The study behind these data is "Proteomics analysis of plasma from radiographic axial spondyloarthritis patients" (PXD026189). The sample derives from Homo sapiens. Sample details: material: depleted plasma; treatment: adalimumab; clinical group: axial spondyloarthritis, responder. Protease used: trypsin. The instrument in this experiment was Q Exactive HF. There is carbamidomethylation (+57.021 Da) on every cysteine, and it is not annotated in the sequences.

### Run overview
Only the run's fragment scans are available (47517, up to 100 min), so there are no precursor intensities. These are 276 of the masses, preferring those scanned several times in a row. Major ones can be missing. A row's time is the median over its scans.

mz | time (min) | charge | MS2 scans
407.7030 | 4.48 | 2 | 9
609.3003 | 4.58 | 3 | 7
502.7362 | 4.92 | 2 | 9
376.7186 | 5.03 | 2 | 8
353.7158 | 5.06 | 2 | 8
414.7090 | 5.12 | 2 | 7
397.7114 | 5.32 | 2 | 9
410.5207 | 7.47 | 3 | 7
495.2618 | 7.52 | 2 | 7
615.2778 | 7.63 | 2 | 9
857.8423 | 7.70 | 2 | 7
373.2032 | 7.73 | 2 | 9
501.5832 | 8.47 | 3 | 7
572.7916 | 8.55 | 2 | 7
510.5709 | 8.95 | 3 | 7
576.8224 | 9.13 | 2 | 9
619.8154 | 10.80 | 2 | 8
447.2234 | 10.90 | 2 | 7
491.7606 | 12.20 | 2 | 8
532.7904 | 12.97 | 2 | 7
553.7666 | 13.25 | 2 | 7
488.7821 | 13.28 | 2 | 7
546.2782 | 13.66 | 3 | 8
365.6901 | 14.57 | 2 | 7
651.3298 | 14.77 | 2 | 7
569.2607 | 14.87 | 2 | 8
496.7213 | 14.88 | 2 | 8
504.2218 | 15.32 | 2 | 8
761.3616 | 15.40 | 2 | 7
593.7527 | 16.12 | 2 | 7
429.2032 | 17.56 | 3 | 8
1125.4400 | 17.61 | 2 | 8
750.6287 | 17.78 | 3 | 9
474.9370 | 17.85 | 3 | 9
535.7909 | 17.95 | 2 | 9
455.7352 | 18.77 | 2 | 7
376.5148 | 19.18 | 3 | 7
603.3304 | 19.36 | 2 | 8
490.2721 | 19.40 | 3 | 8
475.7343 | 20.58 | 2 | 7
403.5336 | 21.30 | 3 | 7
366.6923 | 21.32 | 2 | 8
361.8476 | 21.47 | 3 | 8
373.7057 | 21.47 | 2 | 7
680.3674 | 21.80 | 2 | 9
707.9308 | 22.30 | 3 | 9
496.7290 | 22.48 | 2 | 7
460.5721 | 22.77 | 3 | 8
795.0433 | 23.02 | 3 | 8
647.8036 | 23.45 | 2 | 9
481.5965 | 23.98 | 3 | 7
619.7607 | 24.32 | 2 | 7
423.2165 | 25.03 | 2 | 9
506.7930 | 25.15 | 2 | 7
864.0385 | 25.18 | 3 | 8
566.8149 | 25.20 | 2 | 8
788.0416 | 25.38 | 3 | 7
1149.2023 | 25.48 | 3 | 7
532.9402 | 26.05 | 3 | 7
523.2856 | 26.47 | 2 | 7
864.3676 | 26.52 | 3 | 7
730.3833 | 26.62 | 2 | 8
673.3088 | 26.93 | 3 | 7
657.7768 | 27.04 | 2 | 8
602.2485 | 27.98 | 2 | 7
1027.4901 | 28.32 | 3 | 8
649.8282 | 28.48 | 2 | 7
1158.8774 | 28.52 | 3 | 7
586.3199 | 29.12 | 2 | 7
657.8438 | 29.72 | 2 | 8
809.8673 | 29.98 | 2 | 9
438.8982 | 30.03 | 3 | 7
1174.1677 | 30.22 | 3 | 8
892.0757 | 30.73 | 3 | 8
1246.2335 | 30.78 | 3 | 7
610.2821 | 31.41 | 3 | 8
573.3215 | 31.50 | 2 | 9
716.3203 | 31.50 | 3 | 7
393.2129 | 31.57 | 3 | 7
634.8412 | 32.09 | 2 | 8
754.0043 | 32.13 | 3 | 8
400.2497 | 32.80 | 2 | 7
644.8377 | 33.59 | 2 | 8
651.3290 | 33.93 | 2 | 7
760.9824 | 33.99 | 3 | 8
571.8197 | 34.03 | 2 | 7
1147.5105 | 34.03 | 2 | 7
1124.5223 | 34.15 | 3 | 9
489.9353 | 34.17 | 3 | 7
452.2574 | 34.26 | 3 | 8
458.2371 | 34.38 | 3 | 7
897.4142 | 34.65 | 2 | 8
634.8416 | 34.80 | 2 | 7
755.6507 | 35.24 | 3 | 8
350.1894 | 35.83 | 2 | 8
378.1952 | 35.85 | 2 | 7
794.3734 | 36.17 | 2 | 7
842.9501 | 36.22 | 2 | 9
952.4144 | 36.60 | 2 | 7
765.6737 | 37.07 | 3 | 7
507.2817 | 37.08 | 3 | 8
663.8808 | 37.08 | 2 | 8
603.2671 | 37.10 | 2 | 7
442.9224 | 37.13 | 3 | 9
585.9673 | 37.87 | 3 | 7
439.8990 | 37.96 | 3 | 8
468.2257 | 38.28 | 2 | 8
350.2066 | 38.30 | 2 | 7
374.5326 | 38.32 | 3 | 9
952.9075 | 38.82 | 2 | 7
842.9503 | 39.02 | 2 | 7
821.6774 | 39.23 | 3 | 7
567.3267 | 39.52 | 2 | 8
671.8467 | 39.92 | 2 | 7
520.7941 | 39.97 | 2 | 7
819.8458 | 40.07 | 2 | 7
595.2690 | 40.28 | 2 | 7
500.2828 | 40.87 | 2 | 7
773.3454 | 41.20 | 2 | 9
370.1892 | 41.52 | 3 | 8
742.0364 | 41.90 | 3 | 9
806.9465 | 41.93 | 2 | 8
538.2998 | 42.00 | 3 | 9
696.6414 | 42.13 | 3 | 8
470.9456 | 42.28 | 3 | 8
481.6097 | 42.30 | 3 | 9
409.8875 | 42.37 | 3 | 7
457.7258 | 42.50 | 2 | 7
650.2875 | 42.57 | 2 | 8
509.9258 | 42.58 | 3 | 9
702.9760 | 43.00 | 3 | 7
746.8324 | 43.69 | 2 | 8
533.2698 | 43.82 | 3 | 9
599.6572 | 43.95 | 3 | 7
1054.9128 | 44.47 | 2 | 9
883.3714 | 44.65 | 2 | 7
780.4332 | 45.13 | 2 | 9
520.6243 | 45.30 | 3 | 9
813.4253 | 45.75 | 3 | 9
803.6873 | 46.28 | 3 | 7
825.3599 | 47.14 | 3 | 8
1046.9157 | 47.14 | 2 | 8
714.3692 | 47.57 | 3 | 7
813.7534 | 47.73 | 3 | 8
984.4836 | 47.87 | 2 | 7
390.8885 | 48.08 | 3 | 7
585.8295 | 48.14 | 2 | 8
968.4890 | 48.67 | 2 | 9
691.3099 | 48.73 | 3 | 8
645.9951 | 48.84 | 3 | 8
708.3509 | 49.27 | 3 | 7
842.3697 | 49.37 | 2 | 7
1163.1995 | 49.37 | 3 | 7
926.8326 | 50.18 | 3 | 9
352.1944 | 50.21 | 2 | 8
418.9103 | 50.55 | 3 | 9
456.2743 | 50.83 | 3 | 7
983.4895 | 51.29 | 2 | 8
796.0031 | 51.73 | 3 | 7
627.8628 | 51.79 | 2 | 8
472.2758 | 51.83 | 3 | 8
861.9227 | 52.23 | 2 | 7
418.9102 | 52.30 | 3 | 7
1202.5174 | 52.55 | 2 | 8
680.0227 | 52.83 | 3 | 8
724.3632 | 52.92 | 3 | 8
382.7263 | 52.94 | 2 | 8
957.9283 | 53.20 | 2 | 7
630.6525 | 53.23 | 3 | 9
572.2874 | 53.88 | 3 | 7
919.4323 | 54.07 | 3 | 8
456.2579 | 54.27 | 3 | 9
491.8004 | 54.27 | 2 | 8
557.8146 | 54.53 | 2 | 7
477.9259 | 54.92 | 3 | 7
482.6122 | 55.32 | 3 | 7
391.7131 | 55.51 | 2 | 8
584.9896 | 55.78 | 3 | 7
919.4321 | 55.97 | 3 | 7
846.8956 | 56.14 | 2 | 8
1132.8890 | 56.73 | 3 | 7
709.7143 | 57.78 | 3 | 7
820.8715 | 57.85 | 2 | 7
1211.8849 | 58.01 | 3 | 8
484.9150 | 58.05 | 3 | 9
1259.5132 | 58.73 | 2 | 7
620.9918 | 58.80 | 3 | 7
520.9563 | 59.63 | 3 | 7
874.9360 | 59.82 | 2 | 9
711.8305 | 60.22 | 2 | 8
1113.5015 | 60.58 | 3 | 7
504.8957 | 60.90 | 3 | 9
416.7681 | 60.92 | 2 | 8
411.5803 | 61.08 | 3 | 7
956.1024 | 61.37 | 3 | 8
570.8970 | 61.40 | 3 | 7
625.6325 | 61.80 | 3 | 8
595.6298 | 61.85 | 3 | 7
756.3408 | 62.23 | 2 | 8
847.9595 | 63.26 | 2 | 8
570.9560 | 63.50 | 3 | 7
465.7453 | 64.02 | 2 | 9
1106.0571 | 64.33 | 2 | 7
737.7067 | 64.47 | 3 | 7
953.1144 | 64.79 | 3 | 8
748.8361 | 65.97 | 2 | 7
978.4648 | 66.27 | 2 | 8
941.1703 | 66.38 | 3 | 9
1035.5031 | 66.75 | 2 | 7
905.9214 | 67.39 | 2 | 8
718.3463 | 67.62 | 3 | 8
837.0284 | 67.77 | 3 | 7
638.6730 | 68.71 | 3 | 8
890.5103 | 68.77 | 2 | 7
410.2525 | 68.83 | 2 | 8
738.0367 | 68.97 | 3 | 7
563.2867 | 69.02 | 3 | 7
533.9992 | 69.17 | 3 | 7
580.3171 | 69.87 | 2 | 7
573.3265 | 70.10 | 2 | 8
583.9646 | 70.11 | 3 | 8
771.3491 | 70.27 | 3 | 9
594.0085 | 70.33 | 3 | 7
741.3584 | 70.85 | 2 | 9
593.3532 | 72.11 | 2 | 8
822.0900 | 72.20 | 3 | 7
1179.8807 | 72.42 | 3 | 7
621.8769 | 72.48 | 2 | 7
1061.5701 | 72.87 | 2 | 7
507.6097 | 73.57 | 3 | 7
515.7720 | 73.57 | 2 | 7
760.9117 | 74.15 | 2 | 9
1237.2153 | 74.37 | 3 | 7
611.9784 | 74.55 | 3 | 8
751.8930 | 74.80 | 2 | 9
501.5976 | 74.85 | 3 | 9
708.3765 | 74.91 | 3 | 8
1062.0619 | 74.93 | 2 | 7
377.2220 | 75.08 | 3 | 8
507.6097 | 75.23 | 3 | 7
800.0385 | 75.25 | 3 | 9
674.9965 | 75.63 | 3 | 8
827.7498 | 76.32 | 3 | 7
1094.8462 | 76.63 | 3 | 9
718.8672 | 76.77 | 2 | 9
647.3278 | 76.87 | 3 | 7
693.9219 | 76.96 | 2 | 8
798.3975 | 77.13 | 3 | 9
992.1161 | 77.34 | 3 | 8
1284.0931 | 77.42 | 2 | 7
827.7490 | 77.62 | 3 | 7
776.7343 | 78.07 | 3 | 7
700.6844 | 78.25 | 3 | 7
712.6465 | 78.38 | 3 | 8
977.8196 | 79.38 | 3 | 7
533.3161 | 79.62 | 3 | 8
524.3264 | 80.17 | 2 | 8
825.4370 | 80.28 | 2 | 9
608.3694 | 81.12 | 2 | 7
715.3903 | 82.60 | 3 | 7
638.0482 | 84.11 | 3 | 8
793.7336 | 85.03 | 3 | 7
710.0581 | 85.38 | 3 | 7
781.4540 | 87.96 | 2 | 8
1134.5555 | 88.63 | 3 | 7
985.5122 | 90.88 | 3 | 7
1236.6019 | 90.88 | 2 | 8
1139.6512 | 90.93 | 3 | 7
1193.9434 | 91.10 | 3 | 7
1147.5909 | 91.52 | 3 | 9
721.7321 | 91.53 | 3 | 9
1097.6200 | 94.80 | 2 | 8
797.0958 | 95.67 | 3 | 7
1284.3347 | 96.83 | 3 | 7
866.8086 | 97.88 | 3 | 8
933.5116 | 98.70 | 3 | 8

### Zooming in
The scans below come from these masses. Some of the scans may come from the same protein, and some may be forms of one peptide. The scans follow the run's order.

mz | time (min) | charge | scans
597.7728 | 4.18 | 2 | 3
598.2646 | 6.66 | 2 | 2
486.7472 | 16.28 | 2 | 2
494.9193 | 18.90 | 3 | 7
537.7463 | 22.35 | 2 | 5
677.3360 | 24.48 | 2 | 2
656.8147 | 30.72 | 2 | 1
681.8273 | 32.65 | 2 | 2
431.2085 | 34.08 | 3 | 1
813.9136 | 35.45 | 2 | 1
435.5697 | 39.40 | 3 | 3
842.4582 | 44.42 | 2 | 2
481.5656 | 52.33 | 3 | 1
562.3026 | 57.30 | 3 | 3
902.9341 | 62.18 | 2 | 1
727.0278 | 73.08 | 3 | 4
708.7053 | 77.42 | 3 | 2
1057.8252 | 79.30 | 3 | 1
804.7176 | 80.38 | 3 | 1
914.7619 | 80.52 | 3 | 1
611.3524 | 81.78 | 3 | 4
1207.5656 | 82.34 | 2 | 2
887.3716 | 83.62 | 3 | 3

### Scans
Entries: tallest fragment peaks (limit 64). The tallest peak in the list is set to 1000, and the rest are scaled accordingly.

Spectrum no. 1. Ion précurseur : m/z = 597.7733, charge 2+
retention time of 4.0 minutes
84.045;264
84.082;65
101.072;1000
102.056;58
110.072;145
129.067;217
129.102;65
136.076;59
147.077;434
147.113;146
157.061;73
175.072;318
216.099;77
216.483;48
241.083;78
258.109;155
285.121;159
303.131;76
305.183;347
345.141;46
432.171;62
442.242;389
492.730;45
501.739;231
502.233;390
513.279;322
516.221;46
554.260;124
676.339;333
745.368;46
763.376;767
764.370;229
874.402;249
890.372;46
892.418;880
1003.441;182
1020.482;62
Sequence: SSQESYAHGTK
Match probability: 99%
Lower-ranked matches: nothing close
Source protein: Complement factor H (CFH, P08603)
Fragment matches: 101.072: immonium Q | 892.418: y(8) | 763.376: y(7) | 147.077: a(2) | 502.233: y(9)-NH3^2 | 442.242: y(4) | 305.183: y(3) | 676.339: y(6) | 513.279: y(5) | 175.072: b(2) | 84.045: immonium E-H2O | 874.402: y(8)-H2O | 501.739: y(9)-H2O^2 | 1003.441: y(9)-NH3 | 285.121: b(3)-H2O | 258.109: internal-QE | 147.113: y(1) | 110.072: immonium H | 554.260: y(10)^2 | 216.099: internal-SQ | 303.131: b(3) | 157.061: b(2)-H2O | 84.082: immonium K-NH3 | 129.102: y(1)-H2O | 432.171: b(4) | 1020.482: y(9) | 136.076: immonium Y | 102.056: immonium E | 745.368: y(7)-H2O | 890.372: b(8) | 345.141: internal-SQE

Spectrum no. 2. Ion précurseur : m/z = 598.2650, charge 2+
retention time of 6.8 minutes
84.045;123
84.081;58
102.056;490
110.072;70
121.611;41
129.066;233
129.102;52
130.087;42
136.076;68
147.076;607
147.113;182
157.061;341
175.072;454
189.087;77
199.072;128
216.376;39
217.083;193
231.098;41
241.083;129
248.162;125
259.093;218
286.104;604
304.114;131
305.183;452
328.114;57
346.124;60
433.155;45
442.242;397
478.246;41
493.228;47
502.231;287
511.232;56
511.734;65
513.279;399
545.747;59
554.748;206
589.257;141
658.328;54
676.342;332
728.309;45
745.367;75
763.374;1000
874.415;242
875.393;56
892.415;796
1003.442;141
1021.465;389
Compared with scan 1, this peptide measures about 0.98 Da heavier. Shared peaks include that scan's b(2), y(1), y(3), y(4), y(5), y(6), y(7) and y(8). Shifted by that mass, divided by the ion's charge: scan 1's b(3) to 304.114, b(4) to 433.155, y(9) to 1021.465, y(10)^2 to 554.748.
Sequence: SSQ(+0.98)ESYAHGTK
Match probability: 99%
Lower-ranked matches: nothing close
Source protein: Complement factor H (CFH, P08603)
Fragment matches: 763.374: y(7) | 892.415: y(8) | 147.076: a(2) | 286.104: b(3)-H2O | 102.056: immonium E | 175.072: b(2) | 305.183: y(3) | 513.279: y(5) | 442.242: y(4) | 1021.465: y(9) | 157.061: b(2)-H2O | 676.342: y(6) | 502.231: y(9)-H2O^2 | 874.415: y(8)-H2O | 259.093: internal-Q(+0.98)E | 554.748: y(10)^2 | 217.083: internal-SQ(+0.98) | 147.113: y(1) | 589.257: prec-H2O^2 | 1003.442: y(9)-H2O | 304.114: b(3) | 241.083: internal-Q(+0.98)E-H2O | 199.072: internal-SQ(+0.98)-H2O | 248.162: y(2) | 84.045: immonium E-H2O | 189.087: internal-SQ(+0.98)-CO | 745.367: y(7)-H2O | 110.072: immonium H | 136.076: immonium Y | 511.734: y(9)^2 M+1 | 346.124: internal-SQ(+0.98)E | 545.747: y(10)-H2O^2 | 84.081: immonium K-NH3 | 328.114: internal-SQ(+0.98)E-H2O | 875.393: y(8)-NH3 | 511.232: y(9)^2 | 658.328: y(6)-H2O | 129.102: y(1)-H2O | 433.155: b(4) | 130.087: y(1)-NH3 | 231.098: internal-Q(+0.98)E-CO

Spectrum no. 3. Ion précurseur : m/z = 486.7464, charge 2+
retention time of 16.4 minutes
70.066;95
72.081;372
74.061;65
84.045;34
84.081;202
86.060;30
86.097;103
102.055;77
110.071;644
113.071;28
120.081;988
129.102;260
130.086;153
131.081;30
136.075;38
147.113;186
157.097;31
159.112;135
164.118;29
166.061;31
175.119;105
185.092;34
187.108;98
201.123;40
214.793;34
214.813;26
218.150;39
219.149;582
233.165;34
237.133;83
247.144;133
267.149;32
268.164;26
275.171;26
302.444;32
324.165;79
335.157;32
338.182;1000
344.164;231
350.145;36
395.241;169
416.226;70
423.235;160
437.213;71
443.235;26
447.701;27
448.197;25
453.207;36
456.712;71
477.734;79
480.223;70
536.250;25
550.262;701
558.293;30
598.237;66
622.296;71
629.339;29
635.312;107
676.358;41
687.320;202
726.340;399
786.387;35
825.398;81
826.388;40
Sequence: VSVHPDYR
Match probability: 99%
Lower-ranked matches: nothing close
Source protein: Complement C1r subcomponent (C1R, P00736)
Fragment matches: 338.182: y(2) | 550.262: y(4) | 110.071: immonium H | 72.081: immonium V | 344.164: y(5)^2 | 687.320: y(5) | 395.241: a(4) | 423.235: b(4) | 159.112: a(2) | 635.312: b(6) | 175.119: y(1) | 187.108: b(2) | 70.066: immonium P | 237.133: internal-VH | 324.165: internal-SVH | 437.213: y(7)^2 | 136.075: immonium Y | 453.207: y(3) | 350.145: internal-HPD | 786.387: y(6) | 335.157: y(5)-H2O^2 | 268.164: b(3)-H2O

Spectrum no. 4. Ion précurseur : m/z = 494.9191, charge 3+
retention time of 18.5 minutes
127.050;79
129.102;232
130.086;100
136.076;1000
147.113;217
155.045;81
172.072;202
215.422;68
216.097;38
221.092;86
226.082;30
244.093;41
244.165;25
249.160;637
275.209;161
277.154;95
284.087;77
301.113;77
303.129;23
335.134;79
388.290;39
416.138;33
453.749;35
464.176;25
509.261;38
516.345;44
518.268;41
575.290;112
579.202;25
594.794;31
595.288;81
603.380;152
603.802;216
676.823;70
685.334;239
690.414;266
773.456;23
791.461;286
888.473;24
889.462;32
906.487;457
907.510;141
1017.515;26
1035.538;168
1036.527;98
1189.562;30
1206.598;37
Sequence: IYGNQ(+0.98)DTSSQLKK
Match probability: 98%
Lower-ranked matches: nothing close
Source protein: Inter-alpha-trypsin inhibitor heavy chain H2 (ITIH2, P19823)
Fragment matches: 136.076: immonium Y | 249.160: a(2) | 906.487: y(8) | 791.461: y(7) | 690.414: y(6) | 685.334: y(12)^2 | 129.102: y(1)-H2O | 147.113: y(1) | 603.802: y(11)^2 | 172.072: internal-GN | 1035.538: y(9) | 275.209: y(2) | 603.380: y(5) | 575.290: y(10)^2 | 130.086: y(1)-NH3 | 277.154: b(2) | 221.092: internal-YG | 595.288: y(11)-NH3^2 | 335.134: internal-YGN | 301.113: internal-GNQ(+0.98) | 676.823: y(12)-NH3^2 | 516.345: y(4) | 244.093: internal-NQ(+0.98) | 518.268: y(9)^2 | 388.290: y(3) | 216.097: internal-SQ | 509.261: y(9)-H2O^2 | 1206.598: y(11) | 453.749: y(8)^2 | 416.138: internal-GNQ(+0.98)D | 889.462: y(8)-NH3 | 594.794: y(11)-H2O^2 | 1189.562: y(11)-NH3 | 1017.515: y(9)-H2O | 464.176: internal-YGNQ(+0.98) | 888.473: y(8)-H2O | 773.456: y(7)-H2O | 303.129: internal-SSQ

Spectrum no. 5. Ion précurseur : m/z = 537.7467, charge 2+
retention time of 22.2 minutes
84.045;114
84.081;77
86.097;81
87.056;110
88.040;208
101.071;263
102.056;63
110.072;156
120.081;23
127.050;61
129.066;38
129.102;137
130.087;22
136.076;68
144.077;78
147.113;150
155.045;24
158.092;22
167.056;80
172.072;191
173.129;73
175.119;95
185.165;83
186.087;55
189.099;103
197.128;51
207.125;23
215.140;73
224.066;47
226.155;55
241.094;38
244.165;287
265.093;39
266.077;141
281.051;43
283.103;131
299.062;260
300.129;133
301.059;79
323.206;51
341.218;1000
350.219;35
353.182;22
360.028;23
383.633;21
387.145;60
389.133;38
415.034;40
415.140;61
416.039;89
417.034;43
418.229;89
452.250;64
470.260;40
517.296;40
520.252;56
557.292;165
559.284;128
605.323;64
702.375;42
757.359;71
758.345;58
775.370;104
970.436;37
Sequence: NGQW(+31.99)SEPPK
Match probability: 90%
Lower-ranked matches: nothing close
Source protein: Complement factor H (CFH, P08603) (or a close relative)
Fragment matches: 341.218: y(3) | 244.165: y(2) | 101.071: immonium Q | 172.072: b(2) | 557.292: y(5) | 147.113: y(1) | 129.102: y(1)-H2O | 300.129: b(3) | 283.103: b(3)-NH3 | 84.045: immonium E-H2O | 87.056: a(1) | 775.370: y(6) | 144.077: a(2) | 84.081: immonium K-NH3 | 757.359: y(6)-H2O | 452.250: y(4)-H2O | 102.056: immonium E | 186.087: internal-GQ | 226.155: y(2)-H2O | 323.206: y(3)-H2O | 470.260: y(4) | 155.045: b(2)-NH3 | 130.087: y(1)-NH3 | 158.092: internal-GQ-CO

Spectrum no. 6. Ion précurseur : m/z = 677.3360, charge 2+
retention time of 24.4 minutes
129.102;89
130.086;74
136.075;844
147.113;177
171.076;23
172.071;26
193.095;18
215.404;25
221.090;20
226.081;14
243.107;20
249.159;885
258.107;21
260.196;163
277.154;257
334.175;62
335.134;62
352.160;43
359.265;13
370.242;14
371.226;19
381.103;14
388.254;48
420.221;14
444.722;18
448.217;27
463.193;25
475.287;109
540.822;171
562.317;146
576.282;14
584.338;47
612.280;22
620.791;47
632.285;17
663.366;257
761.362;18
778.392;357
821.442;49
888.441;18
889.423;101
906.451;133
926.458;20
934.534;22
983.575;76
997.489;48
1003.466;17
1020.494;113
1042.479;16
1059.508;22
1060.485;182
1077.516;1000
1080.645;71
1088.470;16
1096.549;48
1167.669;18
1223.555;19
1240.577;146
Relative to scan 4, the neutral mass is about 129.08 Da lighter. Recurring here: scan 4's b(2) and y(1). Moved by the same mass, divided by the ion's charge: that scan's y(9) to 906.451 (y(8) here), y(11) to 1077.516 (y(10) here), y(12)^2 to 620.791 (y(11)^2 here).
Sequence: IYGNQDTSSQLK
Match probability: 99%
Lower-ranked matches: nothing close
Source protein: Inter-alpha-trypsin inhibitor heavy chain H2 (ITIH2, P19823)
Fragment matches: 1077.516: y(10) | 249.159: a(2) | 136.075: immonium Y | 778.392: y(7) | 663.366: y(6) | 277.154: b(2) | 1060.485: y(10)-NH3 | 147.113: y(1) | 260.196: y(2) | 562.317: y(5) | 1240.577: y(11) | 906.451: y(8) | 1020.494: y(9) | 475.287: y(4) | 889.423: y(8)-NH3 | 129.102: y(1)-H2O | 130.086: y(1)-NH3 | 335.134: internal-YGN | 334.175: b(3) | 388.254: y(3) | 620.791: y(11)^2 | 448.217: b(4) | 172.071: internal-GN | 463.193: internal-YGNQ | 1059.508: y(10)-H2O | 612.280: y(11)-NH3^2 | 221.090: internal-YG | 243.107: internal-NQ | 371.226: y(3)-NH3 | 1223.555: y(11)-NH3 | 193.095: internal-YG-CO | 444.722: y(8)-H2O^2 | 761.362: y(7)-NH3 | 888.441: y(8)-H2O | 1003.466: y(9)-NH3 | 420.221: a(4) | 370.242: y(3)-H2O | 576.282: b(5)

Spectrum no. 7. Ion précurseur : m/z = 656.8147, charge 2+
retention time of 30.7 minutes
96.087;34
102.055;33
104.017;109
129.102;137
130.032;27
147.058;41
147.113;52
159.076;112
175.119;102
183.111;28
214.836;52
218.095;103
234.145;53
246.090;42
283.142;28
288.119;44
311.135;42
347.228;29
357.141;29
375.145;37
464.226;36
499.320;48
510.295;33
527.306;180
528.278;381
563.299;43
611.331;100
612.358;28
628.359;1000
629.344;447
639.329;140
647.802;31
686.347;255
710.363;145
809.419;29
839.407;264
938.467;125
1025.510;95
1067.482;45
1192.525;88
Sequence: no confident match

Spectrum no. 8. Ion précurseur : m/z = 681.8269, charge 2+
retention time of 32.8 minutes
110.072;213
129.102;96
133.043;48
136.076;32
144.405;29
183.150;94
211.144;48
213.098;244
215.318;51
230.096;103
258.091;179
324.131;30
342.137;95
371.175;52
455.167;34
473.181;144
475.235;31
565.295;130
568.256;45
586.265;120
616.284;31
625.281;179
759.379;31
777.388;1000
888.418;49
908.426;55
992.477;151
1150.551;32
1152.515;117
Sequence: IPCSQPPQIEHG
Match probability: 99%
Lower-ranked matches: nothing close
Source protein: Complement factor H (CFH, P08603)
Fragment matches: 777.388: y(7) | 213.098: y(2) | 110.072: immonium H | 258.091: internal-PC | 625.281: y(11)^2 | 992.477: y(9) | 473.181: internal-PCSQ | 565.295: internal-PPQIE | 586.265: b(5) | 1152.515: y(10) | 230.096: internal-PC-CO | 342.137: y(3) | 183.150: a(2) | 908.426: b(8) | 371.175: b(3) | 888.418: y(8)-NH3 | 133.043: immonium C(cam) | 211.144: b(2) | 568.256: b(5)-H2O | 1150.551: b(10) | 616.284: y(11)-H2O^2 | 759.379: y(7)-H2O | 324.131: y(3)-H2O

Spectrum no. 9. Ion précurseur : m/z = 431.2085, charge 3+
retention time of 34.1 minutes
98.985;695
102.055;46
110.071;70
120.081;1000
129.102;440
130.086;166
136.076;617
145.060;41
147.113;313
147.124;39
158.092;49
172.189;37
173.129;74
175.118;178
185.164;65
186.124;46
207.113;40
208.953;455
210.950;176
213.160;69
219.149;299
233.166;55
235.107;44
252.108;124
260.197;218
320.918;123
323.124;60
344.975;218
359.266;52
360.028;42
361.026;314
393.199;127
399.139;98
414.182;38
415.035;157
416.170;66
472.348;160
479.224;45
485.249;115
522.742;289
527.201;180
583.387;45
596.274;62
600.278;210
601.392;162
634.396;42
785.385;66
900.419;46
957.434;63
Sequence: none found

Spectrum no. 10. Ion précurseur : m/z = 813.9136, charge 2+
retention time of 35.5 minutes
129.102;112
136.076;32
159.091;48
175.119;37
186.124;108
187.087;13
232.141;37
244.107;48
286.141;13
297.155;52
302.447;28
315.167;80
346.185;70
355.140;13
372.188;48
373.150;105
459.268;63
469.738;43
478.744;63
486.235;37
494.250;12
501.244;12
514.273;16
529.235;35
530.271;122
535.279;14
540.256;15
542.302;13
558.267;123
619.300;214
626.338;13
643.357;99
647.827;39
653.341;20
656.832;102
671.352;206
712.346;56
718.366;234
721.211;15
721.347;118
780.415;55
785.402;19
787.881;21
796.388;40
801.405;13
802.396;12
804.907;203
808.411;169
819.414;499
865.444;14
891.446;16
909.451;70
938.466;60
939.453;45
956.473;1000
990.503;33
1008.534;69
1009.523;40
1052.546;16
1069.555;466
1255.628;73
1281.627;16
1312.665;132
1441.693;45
Sequence: GKEGWIHTVCINGR
Match probability: 99%
Lower-ranked matches: nothing close
Source protein: Complement factor H (CFH, P08603)
Fragment matches: 956.473: y(8) | 819.414: y(7) | 1069.555: y(9) | 718.366: y(6) | 619.300: y(5) | 671.352: b(6) | 804.907: prec-H2O^2 | 808.411: b(7) | 1312.665: y(11) | 558.267: b(5) | 530.271: a(5) | 721.347: y(12)^2 | 186.124: b(2) | 373.150: internal-EGW | 656.832: y(11)^2 | 643.357: a(6) | 315.167: b(3) | 1255.628: y(10) | 909.451: b(8) | 346.185: y(3) | 1008.534: b(9) | 478.744: y(8)^2 | 459.268: y(4) | 938.466: y(8)-H2O | 712.346: y(12)-H2O^2 | 780.415: a(7) | 297.155: b(3)-H2O | 159.091: immonium W | 244.107: internal-GW | 372.188: b(4) | 939.453: y(8)-NH3 | 1441.693: y(12) | 469.738: y(8)-H2O^2 | 647.827: y(11)-H2O^2 | 175.119: y(1) | 232.141: y(2) | 486.235: internal-EGWI | 653.341: b(6)-H2O | 785.402: y(13)^2 | 891.446: b(8)-H2O | 1281.627: b(11) | 540.256: b(5)-H2O | 535.279: y(9)^2 | 355.140: internal-EGW-H2O | 801.405: y(7)-H2O | 802.396: y(7)-NH3 | 501.244: internal-KEGW | 494.250: internal-GWIH

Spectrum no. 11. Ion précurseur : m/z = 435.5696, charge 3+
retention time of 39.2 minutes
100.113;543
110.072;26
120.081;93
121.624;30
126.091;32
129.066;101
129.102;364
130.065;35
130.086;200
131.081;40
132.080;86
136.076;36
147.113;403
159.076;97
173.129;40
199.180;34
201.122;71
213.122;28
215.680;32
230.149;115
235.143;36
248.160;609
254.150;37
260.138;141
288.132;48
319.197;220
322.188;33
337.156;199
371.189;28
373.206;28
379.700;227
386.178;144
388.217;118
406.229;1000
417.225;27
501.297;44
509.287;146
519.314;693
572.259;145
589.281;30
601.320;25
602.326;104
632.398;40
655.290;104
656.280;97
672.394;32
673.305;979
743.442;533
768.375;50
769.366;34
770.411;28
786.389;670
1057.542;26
Sequence: TWRNDLISATK
Match probability: 99%
Lower-ranked matches: nothing close
Source protein: Inter-alpha-trypsin inhibitor heavy chain H2 (ITIH2, P19823)
Fragment matches: 406.229: y(4) | 673.305: b(5) | 519.314: y(5) | 786.389: b(6) | 248.160: y(2) | 147.113: y(1) | 129.102: y(1)-H2O | 319.197: y(3) | 130.086: y(1)-NH3 | 337.156: b(5)^2 | 509.287: y(9)^2 | 572.259: internal-WRND | 386.178: internal-RND | 260.138: a(2) | 388.217: y(4)-H2O | 230.149: y(2)-H2O | 602.326: y(10)^2 | 655.290: b(5)-H2O | 656.280: b(5)-NH3 | 159.076: internal-SA | 201.122: internal-IS | 768.375: b(6)-H2O | 288.132: b(2) | 501.297: y(5)-H2O | 632.398: y(6) | 131.081: internal-SA-CO | 173.129: internal-IS-CO | 769.366: b(6)-NH3 | 373.206: internal-ISAT | 1057.542: b(9)

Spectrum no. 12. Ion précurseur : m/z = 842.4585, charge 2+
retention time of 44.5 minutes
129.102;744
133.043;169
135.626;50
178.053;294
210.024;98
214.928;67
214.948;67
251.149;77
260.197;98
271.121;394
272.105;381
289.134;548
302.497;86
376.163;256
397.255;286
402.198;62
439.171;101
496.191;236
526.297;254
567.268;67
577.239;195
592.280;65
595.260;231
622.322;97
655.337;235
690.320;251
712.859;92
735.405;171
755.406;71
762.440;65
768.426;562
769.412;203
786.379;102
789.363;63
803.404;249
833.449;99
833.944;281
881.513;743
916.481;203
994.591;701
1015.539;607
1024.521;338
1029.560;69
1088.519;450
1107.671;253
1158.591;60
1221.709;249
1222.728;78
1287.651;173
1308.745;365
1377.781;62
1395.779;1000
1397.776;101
Sequence: CKSSNLIILEEHLK
Match probability: 99%
Lower-ranked matches: nothing close
Source protein: Complement factor H (CFH, P08603)
Fragment matches: 1395.779: y(12) | 129.102: y(1)-H2O | 881.513: y(7) | 994.591: y(8) | 768.426: y(6) | 289.134: b(2) | 271.121: b(2)-H2O | 272.105: b(2)-NH3 | 1308.745: y(11) | 397.255: y(3) | 833.944: prec-NH3^2 | 376.163: b(3) | 526.297: y(4) | 1107.671: y(9) | 690.320: b(6) | 1221.709: y(10) | 803.404: b(7) | 655.337: y(5) | 769.412: b(13)^2 | 916.481: b(8) | 577.239: b(5) | 1287.651: b(11) | 133.043: a(1) | 786.379: b(7)-NH3 | 833.449: prec-H2O^2 | 260.197: y(2) | 712.859: b(12)^2 | 251.149: internal-HL | 1029.560: b(9) | 762.440: y(13)^2 | 402.198: internal-SSNL | 1377.781: y(12)-H2O

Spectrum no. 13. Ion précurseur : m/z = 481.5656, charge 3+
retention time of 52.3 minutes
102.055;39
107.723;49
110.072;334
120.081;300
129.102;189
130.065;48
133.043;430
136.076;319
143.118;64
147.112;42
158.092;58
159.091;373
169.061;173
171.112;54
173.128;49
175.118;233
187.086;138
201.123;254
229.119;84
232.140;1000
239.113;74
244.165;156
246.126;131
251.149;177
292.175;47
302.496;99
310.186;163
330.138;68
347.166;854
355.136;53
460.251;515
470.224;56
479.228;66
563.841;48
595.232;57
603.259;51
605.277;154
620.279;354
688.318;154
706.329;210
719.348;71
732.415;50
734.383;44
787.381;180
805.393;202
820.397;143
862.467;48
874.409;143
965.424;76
Sequence: EGWIHTVCIN(+0.98)GR
Match probability: 99%
Lower-ranked matches: nothing close
Source protein: Complement factor H (CFH, P08603)
Fragment matches: 232.140: y(2) | 347.166: y(3) | 460.251: y(4) | 133.043: immonium C(cam) | 159.091: immonium W | 620.279: y(5) | 110.072: immonium H | 201.123: internal-TV | 175.118: y(1) | 706.329: b(6)-H2O | 805.393: b(7)-H2O | 251.149: internal-IH | 169.061: b(2)-H2O | 605.277: b(5)-H2O | 820.397: y(7) | 229.119: internal-IN(+0.98) | 965.424: b(8)-H2O | 239.113: internal-HT | 719.348: y(6) | 330.138: y(3)-NH3 | 479.228: y(8)^2 | 158.092: y(1)-NH3 | 470.224: y(8)-H2O^2 | 355.136: b(3)-H2O | 603.259: y(5)-NH3 | 173.128: internal-TV-CO | 102.055: a(1)

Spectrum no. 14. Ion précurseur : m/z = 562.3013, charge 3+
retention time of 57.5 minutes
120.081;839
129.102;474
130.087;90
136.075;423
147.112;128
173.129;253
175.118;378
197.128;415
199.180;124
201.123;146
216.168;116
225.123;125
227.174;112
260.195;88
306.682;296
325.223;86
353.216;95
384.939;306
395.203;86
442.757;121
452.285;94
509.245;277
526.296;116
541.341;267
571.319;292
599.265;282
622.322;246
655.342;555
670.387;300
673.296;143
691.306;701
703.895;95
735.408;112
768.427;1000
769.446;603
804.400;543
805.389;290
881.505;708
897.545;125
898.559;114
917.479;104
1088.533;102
Against scan 12, this peptide measures about 0.98 Da heavier. Recurring here: scan 12's y(2), y(4), y(5), y(6) and y(7). Shifted by that mass: that scan's b(6) to 691.306, b(7) to 804.400, b(8) to 917.479.
Sequence: CKSSN(+0.98)LIILEEHLK
Match probability: 95%
Lower-ranked matches: nothing close
Source protein: Complement factor H (CFH, P08603)
Fragment matches: 768.427: y(6) | 881.505: y(7) | 691.306: b(6) | 655.342: y(5) | 804.400: b(7) | 129.102: y(1)-H2O | 673.296: b(6)-H2O | 147.112: y(1) | 526.296: y(4) | 917.479: b(8) | 130.087: y(1)-NH3 | 260.195: y(2)

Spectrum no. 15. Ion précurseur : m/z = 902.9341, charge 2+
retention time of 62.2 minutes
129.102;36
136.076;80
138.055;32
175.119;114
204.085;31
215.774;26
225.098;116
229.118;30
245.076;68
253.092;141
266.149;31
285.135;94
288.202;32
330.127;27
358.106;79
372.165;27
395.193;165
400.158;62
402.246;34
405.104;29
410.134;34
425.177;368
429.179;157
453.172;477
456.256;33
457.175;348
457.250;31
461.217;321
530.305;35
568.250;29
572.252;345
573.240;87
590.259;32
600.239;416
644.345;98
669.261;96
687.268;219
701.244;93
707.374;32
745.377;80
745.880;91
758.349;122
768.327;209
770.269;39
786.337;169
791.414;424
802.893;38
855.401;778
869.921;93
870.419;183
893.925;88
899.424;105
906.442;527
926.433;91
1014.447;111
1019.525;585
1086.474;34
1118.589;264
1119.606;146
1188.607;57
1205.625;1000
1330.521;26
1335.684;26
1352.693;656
Sequence: AEDHFSVIDFNQNIR
Match probability: 99%
Lower-ranked matches: nothing close
Source protein: Inter-alpha-trypsin inhibitor heavy chain H2 (ITIH2, P19823)
Fragment matches: 1205.625: y(10) | 1352.693: y(11) | 1019.525: y(8) | 906.442: y(7) | 453.172: b(4) | 791.414: y(6) | 600.239: b(5) | 425.177: a(4) | 572.252: b(10)-H2O^2 | 1118.589: y(9) | 687.268: b(6) | 768.327: b(7)-H2O | 786.337: b(7) | 253.092: internal-DH | 758.349: a(7) | 225.098: internal-DH-CO | 175.119: y(1) | 1014.447: b(9) | 899.424: b(8) | 644.345: y(5) | 669.261: b(6)-H2O | 285.135: internal-HF | 745.880: y(12)^2 M+1 | 893.925: prec-H2O^2 | 745.377: y(12)^2 | 245.076: internal-ED | 400.158: internal-DHF | 1188.607: y(10)-NH3 | 802.893: y(13)^2 | 530.305: y(4) | 402.246: y(3) | 288.202: y(2) | 229.118: internal-ID | 372.165: internal-HFS

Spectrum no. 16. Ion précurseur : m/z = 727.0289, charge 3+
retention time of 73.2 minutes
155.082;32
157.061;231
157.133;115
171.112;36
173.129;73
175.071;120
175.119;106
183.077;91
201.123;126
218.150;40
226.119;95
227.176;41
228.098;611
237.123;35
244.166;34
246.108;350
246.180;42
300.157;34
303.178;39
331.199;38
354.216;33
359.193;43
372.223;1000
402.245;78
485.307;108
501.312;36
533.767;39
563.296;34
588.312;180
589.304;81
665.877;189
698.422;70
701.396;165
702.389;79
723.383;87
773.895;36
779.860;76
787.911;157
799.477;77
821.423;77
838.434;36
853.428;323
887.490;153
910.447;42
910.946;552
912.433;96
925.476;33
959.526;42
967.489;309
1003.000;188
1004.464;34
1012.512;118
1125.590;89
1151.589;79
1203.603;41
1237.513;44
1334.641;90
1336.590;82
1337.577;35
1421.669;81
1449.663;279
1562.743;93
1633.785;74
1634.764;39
Sequence: SSALDMEN(+0.98)FRTEVNVLPGAK
Match probability: 98%
Lower-ranked matches: nothing close
Source protein: Inter-alpha-trypsin inhibitor heavy chain H2 (ITIH2, P19823)
Fragment matches: 372.223: y(4) | 228.098: b(3)-H2O | 910.946: y(16)^2 | 246.108: b(3) | 853.428: y(15)^2 | 967.489: y(17)^2 | 157.061: b(2)-H2O | 665.877: y(12)^2 | 1003.000: y(18)^2 | 787.911: y(14)^2 | 201.123: y(2)-NH3 | 175.071: b(2) | 485.307: y(5) | 226.119: internal-PGA | 723.383: y(13)^2 | 698.422: y(7) | 359.193: b(4) | 218.150: y(2) | 331.199: a(4) | 300.157: internal-ALD | 354.216: y(4)-H2O | 155.082: internal-PG

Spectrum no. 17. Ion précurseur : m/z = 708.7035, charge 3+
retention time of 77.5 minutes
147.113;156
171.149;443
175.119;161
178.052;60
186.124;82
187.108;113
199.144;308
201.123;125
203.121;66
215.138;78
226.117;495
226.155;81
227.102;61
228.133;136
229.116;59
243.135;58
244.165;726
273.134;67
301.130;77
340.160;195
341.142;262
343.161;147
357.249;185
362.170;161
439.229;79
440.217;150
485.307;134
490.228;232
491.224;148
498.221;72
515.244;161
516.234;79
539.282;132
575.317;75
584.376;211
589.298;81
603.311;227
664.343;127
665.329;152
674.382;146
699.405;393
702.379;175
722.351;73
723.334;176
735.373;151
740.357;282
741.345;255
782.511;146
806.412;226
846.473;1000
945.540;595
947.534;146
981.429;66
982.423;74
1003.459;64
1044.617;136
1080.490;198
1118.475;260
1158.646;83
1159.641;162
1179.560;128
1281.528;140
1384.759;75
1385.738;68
Sequence: VVN(+0.98)NSPQPQN(+0.98)VVFDVQIPK
Match probability: 30%
Lower-ranked matches: VVN(+0.98)NSPQPQ(+0.98)NVVFDVQIPK (prob. 30%); VVNN(+0.98)SPQPQN(+0.98)VVFDVQIPK (prob. 15%); VVNN(+0.98)SPQPQ(+0.98)NVVFDVQIPK (prob. 15%)
The doubt is over which residue is modified.
Source protein: Inter-alpha-trypsin inhibitor heavy chain H2 (ITIH2, P19823)
Fragment matches, taking the likeliest candidate: 846.473: y(7) | 244.165: y(2) | 945.540: y(8) | 226.117: internal-PQ | 171.149: a(2) | 699.405: y(6) | 199.144: b(2) | 740.357: b(7) | 490.228: internal-FDVQ | 584.376: y(5) | 1080.490: b(10) | 357.249: y(3) | 723.334: b(7)-NH3 | 1159.641: y(10) | 362.170: internal-VFD | 515.244: b(5) | 147.113: y(1) | 665.329: internal-PQPQN(+0.98)V | 440.217: internal-PQN(+0.98)V | 343.161: internal-QN(+0.98)V | 228.133: internal-VQ | 1044.617: y(9) | 485.307: y(4) | 539.282: internal-PQN(+0.98)VV | 1179.560: b(11) | 226.155: y(2)-H2O | 1384.759: y(12) | 722.351: b(7)-H2O | 498.221: b(5)-NH3

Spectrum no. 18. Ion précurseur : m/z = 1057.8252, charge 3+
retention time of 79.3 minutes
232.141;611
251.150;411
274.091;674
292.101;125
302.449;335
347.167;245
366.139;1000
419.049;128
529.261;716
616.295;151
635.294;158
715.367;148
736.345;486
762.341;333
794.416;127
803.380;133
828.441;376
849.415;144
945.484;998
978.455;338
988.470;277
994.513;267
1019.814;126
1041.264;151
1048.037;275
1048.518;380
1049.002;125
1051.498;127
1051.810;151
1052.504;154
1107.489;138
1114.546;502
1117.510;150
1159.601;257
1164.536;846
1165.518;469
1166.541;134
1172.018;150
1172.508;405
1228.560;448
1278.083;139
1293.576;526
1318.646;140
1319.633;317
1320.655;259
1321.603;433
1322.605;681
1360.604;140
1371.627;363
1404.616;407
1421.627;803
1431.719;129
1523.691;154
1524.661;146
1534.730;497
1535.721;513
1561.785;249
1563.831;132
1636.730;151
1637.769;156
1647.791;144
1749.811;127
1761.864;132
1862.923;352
Sequence: DGEKVSVLCQ(+0.98)ENYLIQEGEEITCKDGR as its M+1 isotope
Match probability: 90%
Lower-ranked matches: nothing close
Source protein: Complement factor H (CFH, P08603)
Fragment matches: 1164.536: y(10) | 1421.627: y(12) | 529.261: b(5) | 232.141: y(2) | 1293.576: y(11) | 1535.721: y(13) M+1 | 1534.730: y(13) | 736.345: y(6) | 1228.560: y(20)^2 | 1321.603: y(22)^2 | 1404.616: y(12)-NH3 | 828.441: b(8) | 978.455: y(8) | 762.341: b(13)^2 | 988.470: b(9) | 347.167: y(3) | 635.294: y(5) | 1523.691: b(13) | 1636.730: b(14) | 616.295: b(6) | 1051.810: prec-NH3^3 | 1117.510: b(10) | 1172.018: y(19)^2 | 715.367: b(7) | 1647.791: y(14) | 849.415: y(7) | 1360.604: b(12) | 1278.083: y(21)^2 | 1107.489: y(9) | 1051.498: prec-H2O^3 | 1749.811: b(15)

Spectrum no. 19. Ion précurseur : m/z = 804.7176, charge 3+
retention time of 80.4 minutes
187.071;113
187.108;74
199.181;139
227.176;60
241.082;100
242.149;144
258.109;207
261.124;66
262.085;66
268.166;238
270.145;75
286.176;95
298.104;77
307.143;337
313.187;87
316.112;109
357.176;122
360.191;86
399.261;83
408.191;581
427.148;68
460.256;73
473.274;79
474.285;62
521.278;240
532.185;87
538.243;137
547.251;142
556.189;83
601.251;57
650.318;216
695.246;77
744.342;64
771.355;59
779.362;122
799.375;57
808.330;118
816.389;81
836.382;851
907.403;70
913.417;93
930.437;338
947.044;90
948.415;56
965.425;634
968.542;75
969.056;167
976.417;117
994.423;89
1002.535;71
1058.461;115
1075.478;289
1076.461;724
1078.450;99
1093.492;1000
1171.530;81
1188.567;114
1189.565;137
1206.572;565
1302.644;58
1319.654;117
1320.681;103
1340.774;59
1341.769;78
Sequence: VSVLCQENYLIQEGEEITCK
Match probability: 99%
Lower-ranked matches: nothing close
Source protein: Complement factor H (CFH, P08603)
Fragment matches: 1093.492: b(9) | 836.382: y(7) | 1076.461: b(9)-NH3 | 965.425: y(8) | 408.191: y(3) | 1206.572: b(10) | 930.437: b(8) | 307.143: y(2) | 1075.478: b(9)-H2O | 521.278: y(4) | 268.166: b(3)-H2O | 650.318: y(5) | 258.109: internal-QE | 242.149: internal-IQ | 547.251: y(9)^2 | 199.181: internal-LI-CO | 538.243: y(9)-H2O^2 | 1189.565: b(10)-NH3 | 779.362: y(6) | 1319.654: b(11) | 1188.567: b(10)-H2O | 187.071: internal-EG | 316.112: internal-EGE | 286.176: b(3) | 913.417: b(8)-NH3 | 532.185: internal-CQEN | 399.261: b(4) | 816.389: b(7) | 298.104: internal-EGE-H2O | 187.108: b(2) | 262.085: internal-TC | 227.176: internal-LI | 1302.644: b(11)-NH3 | 799.375: b(7)-NH3

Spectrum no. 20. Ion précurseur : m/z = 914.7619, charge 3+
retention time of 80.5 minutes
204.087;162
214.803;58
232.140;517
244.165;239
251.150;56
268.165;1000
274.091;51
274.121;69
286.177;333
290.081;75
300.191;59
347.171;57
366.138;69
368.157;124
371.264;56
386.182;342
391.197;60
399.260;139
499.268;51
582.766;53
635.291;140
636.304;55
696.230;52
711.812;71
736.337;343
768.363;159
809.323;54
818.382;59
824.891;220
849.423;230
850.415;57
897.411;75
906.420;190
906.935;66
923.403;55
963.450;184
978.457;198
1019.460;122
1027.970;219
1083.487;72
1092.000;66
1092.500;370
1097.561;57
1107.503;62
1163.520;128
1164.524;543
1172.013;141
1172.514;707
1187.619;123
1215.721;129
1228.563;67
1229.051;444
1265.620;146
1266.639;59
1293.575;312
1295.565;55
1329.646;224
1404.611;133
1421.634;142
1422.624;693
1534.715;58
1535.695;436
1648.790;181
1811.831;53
Sequence: VSVLCQENYLIQ(+0.98)EGEEITCKDGR as its M+1 isotope
Match probability: 60%
Lower-ranked matches: VSVLCQ(+0.98)ENYLIQ(+0.98)EGEEITCKDGR (prob. 30%)
Either deamidation, or the instrument picked a heavier isotope.
Source protein: Complement factor H (CFH, P08603)
Fragment matches, taking the likeliest candidate: 268.165: b(3)-H2O | 1172.514: y(19)^2 M+1 | 1422.624: y(12) | 1164.524: y(10) | 232.140: y(2) | 1535.695: y(13) | 1092.500: y(18)^2 M+1 | 736.337: y(6) | 286.177: b(3) | 1293.575: y(11) | 849.423: y(7) | 824.891: y(14)^2 | 1027.970: y(17)^2 | 978.457: y(8) | 906.420: y(15)^2 | 963.450: y(16)^2 | 1648.790: y(14) | 768.363: y(13)^2 | 1172.013: y(19)^2 | 635.291: y(5) | 399.260: b(4) | 1404.611: y(12)-H2O | 1163.520: y(19)-NH3^2 | 1019.460: y(17)-NH3^2 | 897.411: y(15)-H2O^2 | 1083.487: y(18)-NH3^2 | 711.812: y(12)^2 | 274.121: internal-LC | 1228.563: y(20)^2 | 1092.000: y(18)^2 | 1107.503: y(9) | 391.197: internal-NYL | 300.191: internal-SVL | 347.171: y(3) | 371.264: a(4) | 582.766: y(10)^2 | 1811.831: y(15)

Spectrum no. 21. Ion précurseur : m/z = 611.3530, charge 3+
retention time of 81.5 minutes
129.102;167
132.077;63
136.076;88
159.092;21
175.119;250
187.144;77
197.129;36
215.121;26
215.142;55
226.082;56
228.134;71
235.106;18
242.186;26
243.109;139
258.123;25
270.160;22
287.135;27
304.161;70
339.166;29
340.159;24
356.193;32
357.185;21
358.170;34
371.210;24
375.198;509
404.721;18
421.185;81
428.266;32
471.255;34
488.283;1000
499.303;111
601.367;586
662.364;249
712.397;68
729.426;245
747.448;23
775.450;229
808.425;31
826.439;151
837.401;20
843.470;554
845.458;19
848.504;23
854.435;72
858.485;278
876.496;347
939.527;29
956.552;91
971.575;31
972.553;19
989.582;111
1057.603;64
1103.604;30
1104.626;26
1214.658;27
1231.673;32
Sequence: KLWAYLTINQLLAER
Match probability: 99%
Lower-ranked matches: nothing close
Source protein: Inter-alpha-trypsin inhibitor heavy chain H2 (ITIH2, P19823)
Fragment matches: 488.283: y(4) | 601.367: y(5) | 843.470: y(7) | 375.198: y(3) | 876.496: b(7) | 858.485: b(7)-H2O | 175.119: y(1) | 662.364: b(5) | 729.426: y(6) | 775.450: b(6) | 826.439: y(7)-NH3 | 243.109: internal-NQ | 989.582: b(8) | 499.303: b(4) | 956.552: y(8) | 136.076: immonium Y | 421.185: internal-WAY | 228.134: internal-IN | 304.161: y(2) | 712.397: y(6)-NH3 | 1057.603: y(9) | 358.170: y(3)-NH3 | 471.255: y(4)-NH3 | 1231.673: b(10) | 356.193: internal-INQ | 428.266: b(3) | 971.575: b(8)-H2O | 939.527: y(8)-NH3 | 287.135: y(2)-NH3 | 1214.658: b(10)-NH3 | 242.186: b(2) | 258.123: internal-WA | 371.210: internal-LWA | 848.504: a(7) | 357.185: y(3)-H2O | 159.092: immonium W | 972.553: b(8)-NH3 | 235.106: internal-AY

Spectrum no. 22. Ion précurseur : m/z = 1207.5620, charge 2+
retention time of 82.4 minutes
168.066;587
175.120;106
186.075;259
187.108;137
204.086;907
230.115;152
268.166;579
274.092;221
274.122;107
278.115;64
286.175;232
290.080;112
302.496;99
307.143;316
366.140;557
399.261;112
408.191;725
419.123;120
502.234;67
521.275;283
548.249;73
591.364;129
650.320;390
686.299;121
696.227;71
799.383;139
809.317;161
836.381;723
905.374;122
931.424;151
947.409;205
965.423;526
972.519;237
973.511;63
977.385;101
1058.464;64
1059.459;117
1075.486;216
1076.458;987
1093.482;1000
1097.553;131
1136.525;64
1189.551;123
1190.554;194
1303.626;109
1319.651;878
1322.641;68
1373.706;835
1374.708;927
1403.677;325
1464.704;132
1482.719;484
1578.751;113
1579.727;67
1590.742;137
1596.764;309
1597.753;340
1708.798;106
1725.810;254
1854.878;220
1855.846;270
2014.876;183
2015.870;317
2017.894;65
Sequence: VSVLCQ(+0.98)ENYLIQEGEEITCK as its M+1 isotope
Match probability: 65%
Lower-ranked matches: VSVLCQ(+0.98)EN(+0.98)YLIQEGEEITCK (prob. 15%); VSVLCQEN(+0.98)YLIQEGEEITCK as its M+1 isotope (prob. 5%)
Either deamidation, or the instrument picked a heavier isotope.
Source protein: Complement factor H (CFH, P08603)
Fragment matches, taking the likeliest candidate: 1093.482: y(9) | 1076.458: b(9)-H2O | 1319.651: y(11) | 408.191: y(3) | 836.381: y(7) | 268.166: b(3)-H2O | 965.423: y(8) | 1482.719: y(12) | 650.320: y(5) | 2015.870: y(16) M+1 | 307.143: y(2) | 1596.764: y(13) | 521.275: y(4) | 1725.810: y(14) | 286.175: b(3) | 1075.486: y(9)-H2O | 947.409: y(8)-H2O | 1190.554: b(10)-NH3 | 2014.876: y(16) | 931.424: b(8) | 187.108: b(2) | 1464.704: y(12)-H2O | 1189.551: b(10)-H2O | 419.123: internal-CQ(+0.98)E | 1578.751: y(13)-H2O | 399.261: b(4) | 290.080: internal-CQ(+0.98) | 1303.626: b(11)-NH3 | 274.122: internal-LC | 1708.798: y(14)-NH3 | 502.234: internal-VLCQ(+0.98) | 1579.727: y(13)-NH3 | 278.115: internal-NY

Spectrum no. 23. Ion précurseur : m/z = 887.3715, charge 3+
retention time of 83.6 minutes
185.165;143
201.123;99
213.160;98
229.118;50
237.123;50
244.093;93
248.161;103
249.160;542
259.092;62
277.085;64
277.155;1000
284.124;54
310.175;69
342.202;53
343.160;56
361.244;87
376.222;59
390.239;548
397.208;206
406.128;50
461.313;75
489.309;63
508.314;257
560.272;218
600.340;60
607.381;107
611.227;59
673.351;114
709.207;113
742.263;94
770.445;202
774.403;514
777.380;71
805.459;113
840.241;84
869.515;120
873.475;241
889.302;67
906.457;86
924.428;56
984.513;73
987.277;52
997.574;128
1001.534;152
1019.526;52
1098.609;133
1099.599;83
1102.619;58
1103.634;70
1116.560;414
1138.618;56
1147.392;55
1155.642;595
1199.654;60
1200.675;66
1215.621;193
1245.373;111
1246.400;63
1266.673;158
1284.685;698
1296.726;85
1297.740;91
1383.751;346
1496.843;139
Sequence: SLPGES(+79.97)EEM(+15.99)MEEVDQVTLYSYK
Match probability: 35%
Lower-ranked matches: SLPGES(+79.97)EEMM(+15.99)EEVDQVTLYSYK (prob. 35%); SLP(+15.99)GES(+79.97)EEMMEEVDQVTLYSYK (prob. 10%); S(+79.97)LPGESEEM(+15.99)MEEVDQVTLYSYK (prob. 5%)
The doubt is over which residue is modified.
Source protein: Inter-alpha-trypsin inhibitor heavy chain H2 (ITIH2, P19823)
Fragment matches, taking the likeliest candidate: 774.403: y(6) | 1116.560: y(9) | 873.475: y(7) | 560.272: y(4) | 397.208: y(3) | 1215.621: y(10) | 1001.534: y(8) | 673.351: y(5) | 709.207: internal-PGES(+79.97)EE | 201.123: b(2) | 984.513: y(8)-NH3 | 310.175: y(2) | 343.160: internal-VDQ | 284.124: internal-PGE | 406.128: internal-EEM(+15.99)

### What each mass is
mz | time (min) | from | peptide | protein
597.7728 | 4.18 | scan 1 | SSQESYAHGTK | CFH
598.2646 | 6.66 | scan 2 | SSQ(+0.98)ESYAHGTK | CFH
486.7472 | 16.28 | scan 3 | VSVHPDYR | C1R
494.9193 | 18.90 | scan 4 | IYGNQ(+0.98)DTSSQLKK | ITIH2
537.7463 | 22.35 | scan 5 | NGQW(+31.99)SEPPK | CFH (or a close relative)
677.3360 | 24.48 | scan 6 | IYGNQDTSSQLK | ITIH2
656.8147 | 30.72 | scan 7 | unknown | -
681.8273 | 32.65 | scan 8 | IPCSQPPQIEHG | CFH
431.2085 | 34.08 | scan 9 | unknown | -
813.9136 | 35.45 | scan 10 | GKEGWIHTVCINGR | CFH
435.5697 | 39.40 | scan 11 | TWRNDLISATK | ITIH2
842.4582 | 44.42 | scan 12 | CKSSNLIILEEHLK | CFH
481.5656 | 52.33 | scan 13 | EGWIHTVCIN(+0.98)GR | CFH
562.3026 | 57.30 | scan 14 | CKSSN(+0.98)LIILEEHLK | CFH
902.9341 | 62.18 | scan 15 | AEDHFSVIDFNQNIR | ITIH2
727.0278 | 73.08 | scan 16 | SSALDMEN(+0.98)FRTEVNVLPGAK | ITIH2
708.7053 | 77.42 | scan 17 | VVN(+0.98)NSPQPQN(+0.98)VVFDVQIPK (site uncertain) | ITIH2
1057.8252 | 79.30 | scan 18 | DGEKVSVLCQ(+0.98)ENYLIQEGEEITCKDGR as its M+1 isotope | CFH
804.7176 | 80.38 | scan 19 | VSVLCQENYLIQEGEEITCK | CFH
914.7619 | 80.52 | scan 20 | VSVLCQENYLIQ(+0.98)EGEEITCKDGR as its M+1 isotope (uncertain) | CFH
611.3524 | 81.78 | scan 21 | KLWAYLTINQLLAER | ITIH2
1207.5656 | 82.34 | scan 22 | VSVLCQ(+0.98)ENYLIQEGEEITCK as its M+1 isotope (uncertain) | CFH
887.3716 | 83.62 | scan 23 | SLPGES(+79.97)EEM(+15.99)MEEVDQVTLYSYK (site uncertain) | ITIH2

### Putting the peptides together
- Scans 1, 2, 5, 8, 10, 12, 13, 14, 18, 19, 20 and 22: 9 peptides of Complement factor H (CFH, P08603). These scans cover residues 753-766, 783-796, 831-857, 868-879, 886-896 and 1154-1162 of its 1231 residues. 1 of the peptides could also come from a close relative.
- Scans 4, 6, 11, 15, 16, 17, 21 and 23: 8 peptides of Inter-alpha-trypsin inhibitor heavy chain H2 (ITIH2, P19823). These scans cover residues 55-76, 94-112, 157-176, 342-367, 476-488 and 582-596 of its 946 residues.